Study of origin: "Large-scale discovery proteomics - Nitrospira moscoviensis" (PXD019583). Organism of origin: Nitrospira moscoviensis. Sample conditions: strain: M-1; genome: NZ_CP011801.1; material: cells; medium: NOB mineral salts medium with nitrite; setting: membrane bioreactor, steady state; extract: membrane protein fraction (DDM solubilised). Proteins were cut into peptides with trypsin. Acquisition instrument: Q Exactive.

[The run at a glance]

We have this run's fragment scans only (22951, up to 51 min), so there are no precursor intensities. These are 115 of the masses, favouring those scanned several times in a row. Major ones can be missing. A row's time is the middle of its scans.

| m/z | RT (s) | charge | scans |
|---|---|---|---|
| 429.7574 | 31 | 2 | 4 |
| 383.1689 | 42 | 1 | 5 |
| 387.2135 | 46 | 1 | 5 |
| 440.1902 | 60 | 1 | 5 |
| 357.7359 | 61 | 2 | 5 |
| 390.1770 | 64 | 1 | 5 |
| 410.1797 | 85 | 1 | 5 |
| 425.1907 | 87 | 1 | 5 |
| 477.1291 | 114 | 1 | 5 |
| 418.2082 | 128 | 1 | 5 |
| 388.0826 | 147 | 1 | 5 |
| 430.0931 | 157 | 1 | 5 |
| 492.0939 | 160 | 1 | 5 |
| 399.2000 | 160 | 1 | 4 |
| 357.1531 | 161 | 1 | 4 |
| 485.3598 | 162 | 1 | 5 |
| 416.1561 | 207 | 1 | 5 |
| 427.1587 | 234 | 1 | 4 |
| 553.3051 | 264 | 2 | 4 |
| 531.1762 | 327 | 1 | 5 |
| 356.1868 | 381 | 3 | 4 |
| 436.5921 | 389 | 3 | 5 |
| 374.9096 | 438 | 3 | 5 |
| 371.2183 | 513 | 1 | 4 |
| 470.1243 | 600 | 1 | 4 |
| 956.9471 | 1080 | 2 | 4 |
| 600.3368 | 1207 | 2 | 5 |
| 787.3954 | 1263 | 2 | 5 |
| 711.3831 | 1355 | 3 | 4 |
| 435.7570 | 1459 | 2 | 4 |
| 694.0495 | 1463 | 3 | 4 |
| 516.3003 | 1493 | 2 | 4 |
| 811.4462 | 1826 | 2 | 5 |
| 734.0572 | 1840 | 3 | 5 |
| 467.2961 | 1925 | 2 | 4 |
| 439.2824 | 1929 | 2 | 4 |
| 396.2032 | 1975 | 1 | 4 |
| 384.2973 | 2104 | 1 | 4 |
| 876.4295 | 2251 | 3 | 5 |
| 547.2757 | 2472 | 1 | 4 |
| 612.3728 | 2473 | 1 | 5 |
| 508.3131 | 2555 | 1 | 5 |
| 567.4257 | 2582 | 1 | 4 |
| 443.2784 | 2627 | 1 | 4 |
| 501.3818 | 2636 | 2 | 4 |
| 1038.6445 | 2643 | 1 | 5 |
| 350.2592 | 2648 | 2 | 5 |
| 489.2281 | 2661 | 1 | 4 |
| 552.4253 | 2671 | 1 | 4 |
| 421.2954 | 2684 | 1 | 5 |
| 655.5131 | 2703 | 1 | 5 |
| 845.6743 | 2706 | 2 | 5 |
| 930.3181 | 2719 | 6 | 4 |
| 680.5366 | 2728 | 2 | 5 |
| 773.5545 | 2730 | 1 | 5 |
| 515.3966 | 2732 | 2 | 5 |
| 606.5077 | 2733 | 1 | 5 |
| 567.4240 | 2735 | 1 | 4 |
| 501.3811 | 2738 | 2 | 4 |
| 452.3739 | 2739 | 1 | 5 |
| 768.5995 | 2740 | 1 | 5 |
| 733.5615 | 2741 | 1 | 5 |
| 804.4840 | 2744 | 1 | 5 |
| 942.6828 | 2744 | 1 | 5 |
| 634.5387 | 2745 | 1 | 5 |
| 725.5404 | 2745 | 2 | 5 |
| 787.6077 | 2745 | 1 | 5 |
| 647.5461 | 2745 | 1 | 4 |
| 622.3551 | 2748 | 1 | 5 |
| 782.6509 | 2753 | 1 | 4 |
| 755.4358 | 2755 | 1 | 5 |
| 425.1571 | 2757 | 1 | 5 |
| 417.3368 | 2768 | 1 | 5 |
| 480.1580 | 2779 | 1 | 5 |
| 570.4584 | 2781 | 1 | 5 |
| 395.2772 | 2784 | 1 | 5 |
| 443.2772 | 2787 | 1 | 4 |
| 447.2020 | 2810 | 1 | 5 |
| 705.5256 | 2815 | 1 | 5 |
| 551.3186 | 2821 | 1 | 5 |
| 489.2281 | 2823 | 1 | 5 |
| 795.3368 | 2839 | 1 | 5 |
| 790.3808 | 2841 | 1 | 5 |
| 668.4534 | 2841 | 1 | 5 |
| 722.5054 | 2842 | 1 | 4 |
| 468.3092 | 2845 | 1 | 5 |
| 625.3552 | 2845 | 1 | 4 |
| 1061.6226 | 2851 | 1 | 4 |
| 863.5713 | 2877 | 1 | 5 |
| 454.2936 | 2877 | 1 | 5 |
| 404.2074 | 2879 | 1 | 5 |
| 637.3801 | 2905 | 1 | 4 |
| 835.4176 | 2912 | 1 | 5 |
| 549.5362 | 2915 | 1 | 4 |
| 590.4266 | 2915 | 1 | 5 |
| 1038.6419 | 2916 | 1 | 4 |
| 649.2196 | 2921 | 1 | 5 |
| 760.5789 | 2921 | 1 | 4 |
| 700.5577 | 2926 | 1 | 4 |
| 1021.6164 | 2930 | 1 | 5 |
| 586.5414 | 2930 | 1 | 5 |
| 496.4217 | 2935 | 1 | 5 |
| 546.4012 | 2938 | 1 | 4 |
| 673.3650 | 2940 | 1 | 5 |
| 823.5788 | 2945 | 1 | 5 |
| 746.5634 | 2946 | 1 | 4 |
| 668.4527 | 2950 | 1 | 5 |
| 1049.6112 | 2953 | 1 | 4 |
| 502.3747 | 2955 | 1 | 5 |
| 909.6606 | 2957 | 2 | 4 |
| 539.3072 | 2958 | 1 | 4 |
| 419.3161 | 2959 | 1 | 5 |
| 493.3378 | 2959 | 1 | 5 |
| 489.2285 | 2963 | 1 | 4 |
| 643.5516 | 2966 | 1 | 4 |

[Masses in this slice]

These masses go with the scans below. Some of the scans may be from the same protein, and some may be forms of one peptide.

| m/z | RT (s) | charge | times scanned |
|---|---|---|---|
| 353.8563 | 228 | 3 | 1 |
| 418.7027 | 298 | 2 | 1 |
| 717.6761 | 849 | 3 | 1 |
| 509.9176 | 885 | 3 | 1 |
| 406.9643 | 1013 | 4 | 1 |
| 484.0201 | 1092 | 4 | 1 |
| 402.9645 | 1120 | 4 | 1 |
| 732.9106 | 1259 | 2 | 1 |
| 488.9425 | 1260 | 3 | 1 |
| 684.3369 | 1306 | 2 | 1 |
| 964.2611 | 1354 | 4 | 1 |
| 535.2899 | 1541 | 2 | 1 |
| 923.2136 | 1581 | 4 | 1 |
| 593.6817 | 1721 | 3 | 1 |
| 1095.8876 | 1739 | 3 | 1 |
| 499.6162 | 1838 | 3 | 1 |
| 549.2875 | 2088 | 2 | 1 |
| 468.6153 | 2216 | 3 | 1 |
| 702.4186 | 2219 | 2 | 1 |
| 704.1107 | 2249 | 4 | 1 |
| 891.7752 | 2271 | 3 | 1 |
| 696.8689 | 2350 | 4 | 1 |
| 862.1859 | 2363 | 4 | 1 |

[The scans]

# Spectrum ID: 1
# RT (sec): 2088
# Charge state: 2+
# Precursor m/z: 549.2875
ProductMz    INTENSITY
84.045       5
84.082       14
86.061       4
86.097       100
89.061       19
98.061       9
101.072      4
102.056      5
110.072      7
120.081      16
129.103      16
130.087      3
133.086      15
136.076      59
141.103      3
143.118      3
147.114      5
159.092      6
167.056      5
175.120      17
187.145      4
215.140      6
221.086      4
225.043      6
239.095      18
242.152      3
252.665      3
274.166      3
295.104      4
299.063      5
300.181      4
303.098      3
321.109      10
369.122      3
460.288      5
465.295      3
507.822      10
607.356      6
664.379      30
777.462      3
Identified fragments:
84.05,imm(E-H2O)
86.10,imm(L/I)
102.06,imm(E)
120.08,imm(F)
136.08,imm(Y)
175.12,y1
187.15,internal-TI-CO
215.14,internal-TI
303.10,b2-H2O
321.11,b2
460.29,y4
607.36,y5
664.38,y6
777.46,y7
Likeliest peptide: (fo)-EYLGFATIR (prob. 0.85)

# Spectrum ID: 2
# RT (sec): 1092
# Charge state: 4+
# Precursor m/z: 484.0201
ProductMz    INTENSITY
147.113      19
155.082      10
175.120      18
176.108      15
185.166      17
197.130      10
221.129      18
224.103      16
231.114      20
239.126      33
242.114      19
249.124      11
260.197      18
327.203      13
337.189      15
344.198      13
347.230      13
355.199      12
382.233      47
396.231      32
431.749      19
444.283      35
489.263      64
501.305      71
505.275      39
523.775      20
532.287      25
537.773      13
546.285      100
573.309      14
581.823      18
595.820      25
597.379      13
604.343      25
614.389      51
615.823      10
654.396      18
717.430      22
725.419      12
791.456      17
Identified fragments:
147.11,y1
155.08,internal-GP
185.17,a2
224.10,internal-GPS-H2O
242.11,internal-GPS
260.20,y2
347.23,y3
355.20,internal-IGPS
396.23,b7++
431.75,b8++
444.28,y4
489.26,b9++
501.31,y5
537.77,b10-NH3++
546.29,b10++
595.82,b11++
597.38,b5
614.39,y6
654.40,b6
725.42,y7-H2O
791.46,b7
Likeliest peptide: LVRVEGHADNVEIGPSLK (prob. 0.99)

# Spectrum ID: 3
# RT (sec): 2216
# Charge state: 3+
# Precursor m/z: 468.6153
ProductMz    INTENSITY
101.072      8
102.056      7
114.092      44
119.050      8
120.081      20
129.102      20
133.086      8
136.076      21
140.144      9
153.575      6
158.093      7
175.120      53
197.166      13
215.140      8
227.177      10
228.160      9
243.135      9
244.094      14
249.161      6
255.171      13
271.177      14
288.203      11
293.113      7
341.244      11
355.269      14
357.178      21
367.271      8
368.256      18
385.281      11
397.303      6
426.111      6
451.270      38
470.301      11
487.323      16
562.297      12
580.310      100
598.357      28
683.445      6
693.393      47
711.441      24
Identified fragments:
101.07,imm(Q)
102.06,imm(E)
136.08,imm(Y)
158.09,y1-NH3
175.12,y1
215.14,internal-IE-CO
227.18,internal-LL
243.14,internal-IE
244.09,internal-DQ
271.18,y2-NH3
288.20,y2
293.11,internal-EY
355.27,b3
357.18,internal-LDQ
451.27,y3
470.30,b4
562.30,y4-H2O
580.31,y4
598.36,b5
683.45,a6
693.39,y5
711.44,b6
Likeliest peptide: KLLDQLIEYLR (prob. 0.99)

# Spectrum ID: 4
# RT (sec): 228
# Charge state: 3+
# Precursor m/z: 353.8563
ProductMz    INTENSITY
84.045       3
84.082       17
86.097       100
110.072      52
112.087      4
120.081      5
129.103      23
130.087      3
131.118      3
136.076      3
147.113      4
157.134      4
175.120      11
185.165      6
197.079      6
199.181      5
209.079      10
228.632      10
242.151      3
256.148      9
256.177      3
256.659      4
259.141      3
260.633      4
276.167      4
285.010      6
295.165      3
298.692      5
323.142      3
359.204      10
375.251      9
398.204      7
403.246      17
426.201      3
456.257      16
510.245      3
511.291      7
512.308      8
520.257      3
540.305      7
Identified fragments:
110.07,imm(H)
112.09,imm(R-NH3)
120.08,b2-NH3++
175.12,y1
228.63,y4-CH4SO++
256.18,b2
259.14,y2-NH3
260.63,y4++
276.17,y2
359.20,y3-CH4SO
375.25,a3
403.25,b3
456.26,y4-CH4SO
512.31,a4
520.26,y4
540.31,b4
Likeliest peptide: RVFHPM(ox)TR (prob. 0.99)

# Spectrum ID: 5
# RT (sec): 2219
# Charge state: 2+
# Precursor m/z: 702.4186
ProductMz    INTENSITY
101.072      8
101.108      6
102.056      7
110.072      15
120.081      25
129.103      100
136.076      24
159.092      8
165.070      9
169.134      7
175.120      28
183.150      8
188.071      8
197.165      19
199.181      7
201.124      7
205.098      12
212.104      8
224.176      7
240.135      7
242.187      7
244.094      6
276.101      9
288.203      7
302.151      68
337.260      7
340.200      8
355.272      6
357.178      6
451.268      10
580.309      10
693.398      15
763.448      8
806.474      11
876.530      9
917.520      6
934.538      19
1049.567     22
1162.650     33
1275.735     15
The same neutral mass as scan 3, in a different charge state and at about the same time. Shared peaks include scan 3's b3, y1, y2, y3, y4 and y5.
Identified fragments:
101.07,imm(Q)
101.11,a1
102.06,imm(E)
136.08,imm(Y)
175.12,y1
224.18,b2-H2O
242.19,b2
288.20,y2
337.26,b3-H2O
355.27,b3
357.18,internal-LDQ
451.27,y3
580.31,y4
693.40,y5
806.47,y6
917.52,y7-NH3
934.54,y7
1049.57,y8
1162.65,y9
1275.74,y10
Likeliest peptide: KLLDQLIEYLR (prob. 0.99)

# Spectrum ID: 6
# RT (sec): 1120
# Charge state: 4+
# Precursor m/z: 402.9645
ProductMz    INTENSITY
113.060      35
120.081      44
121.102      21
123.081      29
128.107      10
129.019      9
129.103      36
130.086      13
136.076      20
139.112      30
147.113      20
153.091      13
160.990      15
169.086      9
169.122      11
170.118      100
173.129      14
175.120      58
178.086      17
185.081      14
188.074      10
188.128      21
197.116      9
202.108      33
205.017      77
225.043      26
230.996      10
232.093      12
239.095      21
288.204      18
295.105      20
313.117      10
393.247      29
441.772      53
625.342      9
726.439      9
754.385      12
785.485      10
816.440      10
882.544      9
Identified fragments:
175.12,y1
393.25,y6++
441.77,y7++
785.49,y6
882.54,y7
Likeliest peptide: MEESIHPPMIIRR (prob. 0.90)

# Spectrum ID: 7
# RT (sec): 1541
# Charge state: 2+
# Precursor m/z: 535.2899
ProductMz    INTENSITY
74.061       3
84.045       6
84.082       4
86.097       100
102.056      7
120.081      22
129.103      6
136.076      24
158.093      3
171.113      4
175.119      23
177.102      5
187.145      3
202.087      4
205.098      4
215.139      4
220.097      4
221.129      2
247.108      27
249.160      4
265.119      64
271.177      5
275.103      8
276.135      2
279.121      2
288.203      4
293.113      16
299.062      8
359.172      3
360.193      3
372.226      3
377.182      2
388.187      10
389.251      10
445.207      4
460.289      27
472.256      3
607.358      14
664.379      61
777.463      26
Compared with scan 1, the neutral mass is about 28.00 Da lighter. The peaks in common include that scan's y1, y4, y5, y6 and y7. Moved by the same mass: that scan's b2 to 293.11.
Identified fragments:
74.06,imm(T)
84.05,imm(E-H2O)
86.10,imm(L/I)
102.06,a1
120.08,imm(F)
136.08,imm(Y)
158.09,y1-NH3
171.11,internal-LG
175.12,y1
177.10,internal-GF-CO
187.15,internal-TI-CO
205.10,internal-GF
215.14,internal-TI
265.12,a2
271.18,y2-NH3
275.10,b2-H2O
276.14,internal-GFA
288.20,y2
293.11,b2
372.23,y3-NH3
377.18,internal-GFAT
388.19,b3-H2O
389.25,y3
445.21,b4-H2O
460.29,y4
607.36,y5
664.38,y6
777.46,y7
Likeliest peptide: EYLGFATIR (prob. 0.99)

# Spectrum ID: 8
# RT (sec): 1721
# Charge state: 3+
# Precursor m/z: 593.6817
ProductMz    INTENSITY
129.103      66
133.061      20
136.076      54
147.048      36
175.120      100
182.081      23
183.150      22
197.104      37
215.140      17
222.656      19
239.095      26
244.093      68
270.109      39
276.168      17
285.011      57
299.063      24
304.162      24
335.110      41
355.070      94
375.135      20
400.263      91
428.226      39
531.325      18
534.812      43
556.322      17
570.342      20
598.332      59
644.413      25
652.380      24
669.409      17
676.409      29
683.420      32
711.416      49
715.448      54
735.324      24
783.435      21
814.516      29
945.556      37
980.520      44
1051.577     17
Identified fragments:
175.12,y1
197.10,b2-NH3
222.66,y3++
270.11,internal-PGD
400.26,y6++
428.23,b4
534.81,y9++
556.32,y4-NH3
570.34,a6
598.33,b6
669.41,y5-NH3
676.41,y12++
683.42,a7
711.42,b7
980.52,b10
Likeliest peptide: GRVDGLLPGDLLELRR (prob. 0.90)

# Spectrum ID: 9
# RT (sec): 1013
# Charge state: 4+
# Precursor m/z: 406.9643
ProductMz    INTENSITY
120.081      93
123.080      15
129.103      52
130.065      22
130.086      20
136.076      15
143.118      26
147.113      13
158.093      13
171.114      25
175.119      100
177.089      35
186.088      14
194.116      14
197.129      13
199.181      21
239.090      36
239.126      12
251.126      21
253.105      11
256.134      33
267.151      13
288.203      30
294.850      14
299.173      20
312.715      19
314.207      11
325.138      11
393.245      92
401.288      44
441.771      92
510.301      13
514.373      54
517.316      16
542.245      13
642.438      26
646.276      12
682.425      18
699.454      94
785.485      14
Relative to scan 6, this peptide measures about 16.00 Da heavier. Shared peaks include that scan's y1, y6, y6++ and y7++.
Identified fragments:
158.09,y1-NH3
175.12,y1
294.85,y7+++
393.25,y6++
441.77,y7++
510.30,y8++
542.25,b5-CH4SO
785.49,y6
Likeliest peptide: M(ox)EESIHPPMIIRR (prob. 0.90)

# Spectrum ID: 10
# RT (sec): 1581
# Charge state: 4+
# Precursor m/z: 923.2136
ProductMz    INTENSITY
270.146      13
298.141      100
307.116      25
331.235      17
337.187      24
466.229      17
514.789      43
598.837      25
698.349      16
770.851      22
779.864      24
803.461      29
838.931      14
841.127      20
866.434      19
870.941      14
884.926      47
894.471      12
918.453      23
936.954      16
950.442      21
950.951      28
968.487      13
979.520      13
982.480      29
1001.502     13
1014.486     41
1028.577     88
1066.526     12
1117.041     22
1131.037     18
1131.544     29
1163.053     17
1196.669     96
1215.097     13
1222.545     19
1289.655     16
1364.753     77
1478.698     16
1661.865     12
Identified fragments:
298.14,internal-PAE
331.24,y3
337.19,internal-PAPA
466.23,internal-PAEPA
514.79,y10++
598.84,y12++
770.85,b14-H2O++
779.86,b14++
803.46,y8
884.93,b16++
918.45,prec-H2O++++
950.44,b17++
950.95,b17++ 13C
1014.49,b18++
1028.58,y10
1163.05,b21++
1196.67,y12
1364.75,y14
1478.70,b28-NH3++
1661.87,y17
Likeliest peptide: TM(ox)RGDRFQFTGASSPLMQPAEPAPAPQSSQAVLAK at M+1 (prob. 0.90)

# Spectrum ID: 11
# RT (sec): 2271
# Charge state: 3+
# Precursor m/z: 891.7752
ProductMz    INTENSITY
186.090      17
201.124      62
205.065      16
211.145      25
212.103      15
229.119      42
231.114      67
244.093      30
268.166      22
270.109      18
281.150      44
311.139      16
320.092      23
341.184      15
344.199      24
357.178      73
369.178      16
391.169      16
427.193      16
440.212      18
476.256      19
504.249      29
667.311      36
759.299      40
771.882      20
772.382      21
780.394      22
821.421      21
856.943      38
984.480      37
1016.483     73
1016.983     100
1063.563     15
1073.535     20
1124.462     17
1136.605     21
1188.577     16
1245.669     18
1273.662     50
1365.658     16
Identified fragments:
201.12,a2
205.07,internal-M(ox)G
229.12,b2
244.09,internal-DQ
270.11,internal-PGD
281.15,y2
311.14,internal-FY
320.09,internal-M(ox)GD
357.18,b3
369.18,internal-PGDV
440.21,internal-PGDVA
476.26,a4
504.25,b4
667.31,b5
771.88,b13++
772.38,b13++ 13C
780.39,b6
821.42,b14++
856.94,b15++
1016.48,b18++
1016.98,b18++ 13C
1136.61,b9
1188.58,b21-NH3++
1245.67,a10
1273.66,b10
Likeliest peptide: LDQFYLKLDHPGDVAM(ox)GDLFTVY (prob. 0.99)

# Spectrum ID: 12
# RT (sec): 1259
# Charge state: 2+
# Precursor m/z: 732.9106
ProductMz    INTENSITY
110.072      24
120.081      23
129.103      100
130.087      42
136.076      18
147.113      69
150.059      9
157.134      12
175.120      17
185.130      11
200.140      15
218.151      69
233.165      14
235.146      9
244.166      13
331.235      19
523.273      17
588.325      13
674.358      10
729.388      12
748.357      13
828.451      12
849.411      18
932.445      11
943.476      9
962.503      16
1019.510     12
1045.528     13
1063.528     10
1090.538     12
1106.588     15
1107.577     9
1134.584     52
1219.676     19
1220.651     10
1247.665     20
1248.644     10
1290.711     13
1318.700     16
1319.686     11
Identified fragments:
120.08,imm(F)
129.10,y1-H2O
130.09,y1-NH3
147.11,y1
157.13,internal-AL-CO
185.13,internal-AL
200.14,y2-H2O
218.15,y2
233.17,a2
331.24,y3
523.27,b9-H2O++
748.36,b6
849.41,b7
962.50,b8
1045.53,b9-H2O
1106.59,a10
1134.58,b10
1219.68,a11
1247.67,b11
1290.71,a12
1318.70,b12
Likeliest peptide: IFSREDTITALAK (prob. 0.99)

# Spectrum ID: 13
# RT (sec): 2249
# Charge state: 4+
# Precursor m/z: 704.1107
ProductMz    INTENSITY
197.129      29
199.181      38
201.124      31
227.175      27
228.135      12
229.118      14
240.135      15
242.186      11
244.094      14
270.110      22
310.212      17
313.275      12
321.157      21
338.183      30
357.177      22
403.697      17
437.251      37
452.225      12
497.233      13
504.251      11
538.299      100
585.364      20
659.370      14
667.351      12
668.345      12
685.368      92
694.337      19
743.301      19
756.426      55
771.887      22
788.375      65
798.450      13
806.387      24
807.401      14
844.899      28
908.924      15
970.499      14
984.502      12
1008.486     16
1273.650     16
Relative to scan 11, the neutral mass is about 140.11 Da heavier. The peaks in common include scan 11's b2, b3, b4, b10 and b13++.
Identified fragments:
201.12,a2
229.12,b2
242.19,internal-LK
244.09,internal-DQ
270.11,internal-PGD
321.16,y2-NH3
338.18,y2
357.18,b3
437.25,y3
504.25,b4
538.30,y4
667.35,y5-H2O
668.35,y5-NH3
685.37,y5
771.89,b13++
798.45,y6
970.50,y8
1008.49,b18++
1273.65,b10
Likeliest peptide: LDQFYLKLDHPGDVAMGDLFTVYR (prob. 0.90)

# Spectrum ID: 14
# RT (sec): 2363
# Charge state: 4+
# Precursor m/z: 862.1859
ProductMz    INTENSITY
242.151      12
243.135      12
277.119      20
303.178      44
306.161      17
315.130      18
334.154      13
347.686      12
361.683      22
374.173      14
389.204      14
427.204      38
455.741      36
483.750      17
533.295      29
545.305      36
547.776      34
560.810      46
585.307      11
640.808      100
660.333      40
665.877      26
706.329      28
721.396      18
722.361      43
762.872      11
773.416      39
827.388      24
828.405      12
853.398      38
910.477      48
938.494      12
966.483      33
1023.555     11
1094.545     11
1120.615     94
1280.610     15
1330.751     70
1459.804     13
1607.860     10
Identified fragments:
242.15,internal-IQ
243.14,internal-LE
277.12,internal-FE
303.18,y2
306.16,internal-WF-CO
315.13,internal-QAD
334.15,internal-WF
361.68,b6++
374.17,internal-MLE
389.20,b10+++
427.20,b7++
455.74,y7++
483.75,b8++
545.31,y4
547.78,b9++
560.81,y9++
585.31,b5
640.81,b11++
660.33,y5
665.88,y11++
706.33,b12++
721.40,y12-H2O++
722.36,b6
762.87,b13++
773.42,y6
827.39,b14++
853.40,b7
910.48,y7
938.49,a8
966.48,b8
1023.56,y8
1094.55,b9
1120.62,y9
1280.61,b11
1330.75,y11
1459.80,y12
Likeliest peptide: AEDRLHMIQADMLEWFEPLPIHIDLEQR (prob. 0.99)

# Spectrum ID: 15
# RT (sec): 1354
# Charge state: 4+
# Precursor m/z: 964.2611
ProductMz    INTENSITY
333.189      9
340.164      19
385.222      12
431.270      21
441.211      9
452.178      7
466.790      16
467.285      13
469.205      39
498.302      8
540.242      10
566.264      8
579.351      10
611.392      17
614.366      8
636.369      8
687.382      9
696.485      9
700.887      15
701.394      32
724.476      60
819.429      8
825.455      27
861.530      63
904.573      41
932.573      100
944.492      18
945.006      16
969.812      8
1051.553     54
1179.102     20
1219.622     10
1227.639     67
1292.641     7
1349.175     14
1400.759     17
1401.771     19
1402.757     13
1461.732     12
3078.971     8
Identified fragments:
333.19,y3
340.16,internal-PQN
385.22,b3
431.27,b7++
466.79,b8++
469.21,internal-PQNE
498.30,b4
579.35,b10++
611.39,b5
614.37,y6
636.37,b11++
700.89,b12++
724.48,b6
825.46,y9
861.53,b7
904.57,a8
932.57,b8
944.49,y18++
1051.55,y11
1179.10,y23++
1227.64,y24++
1349.18,y26++
1400.76,b12
1401.77,b12 13C
1461.73,y28++
Likeliest peptide: RVEILLHAPQNEPPASVDRPQQAQQPEGGPPAISAR (prob. 0.90)

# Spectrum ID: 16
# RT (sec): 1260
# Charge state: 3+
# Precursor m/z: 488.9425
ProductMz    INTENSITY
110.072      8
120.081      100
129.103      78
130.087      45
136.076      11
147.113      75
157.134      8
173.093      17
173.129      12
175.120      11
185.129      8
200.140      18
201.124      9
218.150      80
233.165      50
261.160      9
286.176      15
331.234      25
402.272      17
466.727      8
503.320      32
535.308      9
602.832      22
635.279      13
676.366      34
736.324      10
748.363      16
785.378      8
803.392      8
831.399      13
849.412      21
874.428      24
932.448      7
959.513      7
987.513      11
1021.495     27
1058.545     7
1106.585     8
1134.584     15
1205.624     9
The same neutral mass as scan 12, at another charge and at about the same time. Recurring here: scan 12's b6, b7, b10, y1, y2 and y3.
Identified fragments:
120.08,imm(F)
129.10,y1-H2O
130.09,y1-NH3
147.11,y1
157.13,internal-AL-CO
173.09,internal-TA
185.13,internal-AL
200.14,y2-H2O
201.12,y2-NH3
218.15,y2
233.17,a2
261.16,b2
286.18,internal-ITA
331.23,y3
402.27,y4
503.32,y5
602.83,y11++
676.37,y12++
748.36,b6
831.40,b7-H2O
849.41,b7
1106.59,a10
1134.58,b10
Likeliest peptide: IFSREDTITALAK (prob. 0.99)

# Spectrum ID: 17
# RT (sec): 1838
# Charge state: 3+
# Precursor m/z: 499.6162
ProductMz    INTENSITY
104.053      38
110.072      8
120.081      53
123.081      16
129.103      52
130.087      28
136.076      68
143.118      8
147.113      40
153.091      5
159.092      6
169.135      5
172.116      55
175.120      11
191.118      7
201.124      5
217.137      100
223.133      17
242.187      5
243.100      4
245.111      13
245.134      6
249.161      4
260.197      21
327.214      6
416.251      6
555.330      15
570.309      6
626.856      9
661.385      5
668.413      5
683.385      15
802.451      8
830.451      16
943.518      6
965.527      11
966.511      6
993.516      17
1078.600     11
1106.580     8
Identified fragments:
104.05,imm(M)
120.08,imm(F)
129.10,y1-H2O
130.09,y1-NH3
136.08,imm(Y)
147.11,y1
217.14,a2
242.19,y2-H2O
245.13,b2
260.20,y2
327.21,internal-LGR
570.31,y9++
626.86,y10++
683.39,y11++
Likeliest peptide: MILGRLDQFYLK (prob. 0.90)

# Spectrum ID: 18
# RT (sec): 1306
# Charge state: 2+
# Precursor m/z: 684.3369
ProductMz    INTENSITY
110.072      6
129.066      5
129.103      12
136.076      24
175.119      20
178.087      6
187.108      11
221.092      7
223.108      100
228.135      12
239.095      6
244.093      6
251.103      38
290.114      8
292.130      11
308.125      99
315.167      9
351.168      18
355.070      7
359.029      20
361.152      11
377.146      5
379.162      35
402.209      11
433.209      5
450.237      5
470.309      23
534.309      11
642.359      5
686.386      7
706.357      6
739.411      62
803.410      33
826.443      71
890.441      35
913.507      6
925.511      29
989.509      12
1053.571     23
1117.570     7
Identified fragments:
129.07,internal-GA
136.08,imm(Y)
175.12,y1
187.11,internal-VS
221.09,internal-YG
223.11,a2
228.14,internal-GAV
251.10,b2
290.11,b3-H2O
292.13,internal-YGA
308.13,b3
315.17,internal-GAVS
351.17,a4
361.15,b4-H2O
379.16,b4
402.21,y7++
470.31,y4-CH4SO
534.31,y4
642.36,y6-CH4SO
706.36,y6
739.41,y7-CH4SO
803.41,y7
826.44,y8-CH4SO
890.44,y8
925.51,y9-CH4SO
989.51,y9
1053.57,y11-CH4SO
1117.57,y11
Likeliest peptide: SYGAVSPGDLVM(ox)R (prob. 0.99)

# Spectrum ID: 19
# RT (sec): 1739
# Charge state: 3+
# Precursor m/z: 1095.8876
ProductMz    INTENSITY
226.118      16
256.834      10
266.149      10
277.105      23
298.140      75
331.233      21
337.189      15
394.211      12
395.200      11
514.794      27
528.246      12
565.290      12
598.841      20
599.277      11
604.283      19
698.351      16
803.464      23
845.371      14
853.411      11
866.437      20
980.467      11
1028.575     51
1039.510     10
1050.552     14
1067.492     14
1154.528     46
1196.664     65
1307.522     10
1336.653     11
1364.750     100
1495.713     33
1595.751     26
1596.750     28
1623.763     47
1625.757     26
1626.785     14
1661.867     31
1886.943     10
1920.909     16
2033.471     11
Identified fragments:
226.12,internal-QP
266.15,internal-PAP
298.14,internal-PAE
331.23,y3
337.19,internal-PAPA
394.21,internal-PAPQ
514.79,y10++
528.25,internal-PQSSQ
598.84,y12++
599.28,internal-PQSSQA
604.28,b5
803.46,y8
980.47,b9
1028.58,y10
1067.49,b10
1154.53,b11
1196.66,y12
1364.75,y14
1495.71,b14
1623.76,b15
1661.87,y17
1920.91,b18
Likeliest peptide: GDRFQFTGASSPLMQPAEPAPAPQSSQAVLAK at M+1 (prob. 0.90)

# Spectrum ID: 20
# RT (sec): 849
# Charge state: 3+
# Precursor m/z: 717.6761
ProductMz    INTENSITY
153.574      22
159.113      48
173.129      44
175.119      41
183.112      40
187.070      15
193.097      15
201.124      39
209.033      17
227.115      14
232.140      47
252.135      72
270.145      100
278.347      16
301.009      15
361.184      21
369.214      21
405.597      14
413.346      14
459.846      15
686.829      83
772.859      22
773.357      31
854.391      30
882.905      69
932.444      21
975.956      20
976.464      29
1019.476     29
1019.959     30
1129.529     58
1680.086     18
Identified fragments:
173.13,a2
175.12,y1
183.11,b2-H2O
201.12,b2
232.14,y2
270.15,b3-H2O
361.18,y3
369.21,b4-H2O
686.83,y13++
772.86,y15++
773.36,y15++ 13C
854.39,y16++
882.91,y17++
932.44,y18++
975.96,y19++
976.46,y19++ 13C
1019.48,y20++
1129.53,y11
Likeliest peptide: LSSVGYGDSRPAAANTNEEGR (prob. 0.99)

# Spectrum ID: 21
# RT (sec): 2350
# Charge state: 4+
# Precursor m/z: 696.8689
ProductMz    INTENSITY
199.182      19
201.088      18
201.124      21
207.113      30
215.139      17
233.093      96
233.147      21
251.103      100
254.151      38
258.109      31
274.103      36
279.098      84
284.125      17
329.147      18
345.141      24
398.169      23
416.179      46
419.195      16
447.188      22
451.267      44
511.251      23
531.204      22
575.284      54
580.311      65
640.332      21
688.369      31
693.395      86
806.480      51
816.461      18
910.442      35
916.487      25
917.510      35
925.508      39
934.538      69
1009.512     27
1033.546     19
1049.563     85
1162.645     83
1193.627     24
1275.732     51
Relative to scan 3, this peptide measures about 1380.62 Da heavier. Recurring here: that scan's y3, y4 and y5.
Identified fragments:
201.09,internal-EA
251.10,a2
258.11,internal-GEA
274.10,internal-SGE
279.10,b2
284.13,internal-PEG
329.15,internal-GEAA
345.14,internal-SGEA
447.19,internal-PEGY
451.27,y3
575.28,internal-PEGYK
580.31,y4
688.37,internal-PEGYKL
693.40,y5
806.48,y6
917.51,y7-NH3
925.51,y15++
934.54,y7
1049.56,y8
1162.65,y9
1275.73,y10
Likeliest peptide: YDSGEAAIKPEGYKLLDQLIEYLR (prob. 0.90)

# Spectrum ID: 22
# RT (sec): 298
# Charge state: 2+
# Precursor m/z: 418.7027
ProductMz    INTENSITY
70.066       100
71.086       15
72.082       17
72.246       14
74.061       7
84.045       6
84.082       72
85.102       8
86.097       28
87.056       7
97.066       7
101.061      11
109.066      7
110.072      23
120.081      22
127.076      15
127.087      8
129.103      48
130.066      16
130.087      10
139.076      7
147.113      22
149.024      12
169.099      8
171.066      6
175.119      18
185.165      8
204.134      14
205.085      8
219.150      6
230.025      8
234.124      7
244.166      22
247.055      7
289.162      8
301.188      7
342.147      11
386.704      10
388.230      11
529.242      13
Identified fragments:
70.07,imm(P)
84.08,imm(K-NH3)
87.06,imm(N)
129.10,y1-H2O
130.09,y1-NH3
147.11,y1
244.17,y2
386.70,prec-CH4SO++
529.24,b5-CH4SO
Likeliest peptide: M(ox)PAYNPK (prob. 0.90)

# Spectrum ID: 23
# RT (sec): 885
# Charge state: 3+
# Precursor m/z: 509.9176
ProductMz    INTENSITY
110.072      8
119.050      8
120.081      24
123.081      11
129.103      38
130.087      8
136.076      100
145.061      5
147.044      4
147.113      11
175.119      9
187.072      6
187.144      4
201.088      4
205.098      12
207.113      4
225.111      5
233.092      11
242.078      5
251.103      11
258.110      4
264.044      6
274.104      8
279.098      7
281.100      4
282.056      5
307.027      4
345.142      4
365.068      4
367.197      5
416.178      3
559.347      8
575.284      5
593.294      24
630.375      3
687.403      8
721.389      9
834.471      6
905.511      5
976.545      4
Identified fragments:
129.10,y1-H2O
130.09,y1-NH3
136.08,imm(Y)
145.06,internal-SG
147.11,y1
187.07,internal-GE
201.09,internal-EA
251.10,a2
258.11,internal-GEA
274.10,internal-SGE
279.10,b2
345.14,internal-SGEA
367.20,y3
575.28,y5-H2O
593.29,y5
721.39,y6
834.47,y7
905.51,y8
976.55,y9
Likeliest peptide: YDSGEAAIKPEGYK (prob. 0.99)

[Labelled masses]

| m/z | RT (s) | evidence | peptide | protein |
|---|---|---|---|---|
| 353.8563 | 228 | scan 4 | RVFHPM(ox)TR | OmpA-like domain-containing protein (A0A0K2G6X2) |
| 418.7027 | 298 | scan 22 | M(ox)PAYNPK | Putative Tn7-like transposition protein C (A0A0K2G6J0) |
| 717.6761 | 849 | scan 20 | LSSVGYGDSRPAAANTNEEGR | OmpA-like domain-containing protein (A0A0K2G6X2) |
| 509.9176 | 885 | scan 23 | YDSGEAAIKPEGYK | OmpA-like domain-containing protein (A0A0K2G6X2) |
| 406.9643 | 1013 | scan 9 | M(ox)EESIHPPMIIRR | Putative Tn7-like transposition protein C (A0A0K2G6J0) |
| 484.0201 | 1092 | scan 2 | LVRVEGHADNVEIGPSLK | OmpA-like domain-containing protein (A0A0K2G6X2) |
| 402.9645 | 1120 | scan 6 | MEESIHPPMIIRR | Putative Tn7-like transposition protein C (A0A0K2G6J0) |
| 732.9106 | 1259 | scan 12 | IFSREDTITALAK | Putative Tn7-like transposition protein C (A0A0K2G6J0) |
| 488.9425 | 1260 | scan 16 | IFSREDTITALAK | Putative Tn7-like transposition protein C (A0A0K2G6J0) |
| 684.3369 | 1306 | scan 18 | SYGAVSPGDLVM(ox)R | OmpA-like domain-containing protein (A0A0K2G6X2) |
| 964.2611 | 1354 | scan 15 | RVEILLHAPQNEPPASVDRPQQAQQPEGGPPAISAR | OmpA-like domain-containing protein (A0A0K2G6X2) |
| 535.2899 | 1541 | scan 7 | EYLGFATIR | OmpA-like domain-containing protein (A0A0K2G6X2) |
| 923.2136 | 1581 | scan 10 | TM(ox)RGDRFQFTGASSPLMQPAEPAPAPQSSQAVLAK at M+1 | OmpA-like domain-containing protein (A0A0K2G6X2) |
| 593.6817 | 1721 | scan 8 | GRVDGLLPGDLLELRR | OmpA-like domain-containing protein (A0A0K2G6X2) |
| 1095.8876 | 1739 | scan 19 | GDRFQFTGASSPLMQPAEPAPAPQSSQAVLAK at M+1 | OmpA-like domain-containing protein (A0A0K2G6X2) |
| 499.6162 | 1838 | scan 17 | MILGRLDQFYLK | OmpA-like domain-containing protein (A0A0K2G6X2) |
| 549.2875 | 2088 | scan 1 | (fo)-EYLGFATIR | OmpA-like domain-containing protein (A0A0K2G6X2) |
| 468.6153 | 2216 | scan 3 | KLLDQLIEYLR | OmpA-like domain-containing protein (A0A0K2G6X2) |
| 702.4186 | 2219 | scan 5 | KLLDQLIEYLR | OmpA-like domain-containing protein (A0A0K2G6X2) |
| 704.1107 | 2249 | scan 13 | LDQFYLKLDHPGDVAMGDLFTVYR | OmpA-like domain-containing protein (A0A0K2G6X2) |
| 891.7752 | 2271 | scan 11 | LDQFYLKLDHPGDVAM(ox)GDLFTVY | OmpA-like domain-containing protein (A0A0K2G6X2) |
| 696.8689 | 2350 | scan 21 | YDSGEAAIKPEGYKLLDQLIEYLR | OmpA-like domain-containing protein (A0A0K2G6X2) |
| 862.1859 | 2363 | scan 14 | AEDRLHMIQADMLEWFEPLPIHIDLEQR | Putative Tn7-like transposition protein C (A0A0K2G6J0) |

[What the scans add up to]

- Scans 1, 2, 3, 4, 5, 7, 8, 10, 11, 13, 15, 17, 18, 19, 20, 21 and 23: 15 peptides of OmpA-like domain-containing protein (NITMOv2_0169, A0A0K2G6X2). These scans cover residues 69-97, 101-117, 138-150, 195-210, 244-278, 315-338, 345-362, 394-414 and 419-454 of its 519 residues.
- Scans 6, 9, 12, 14, 16 and 22: 4 peptides of Putative Tn7-like transposition protein C (NITMOv2_0118, A0A0K2G6J0). These scans cover residues 1-13, 41-60 and 66-93 of its 530 residues.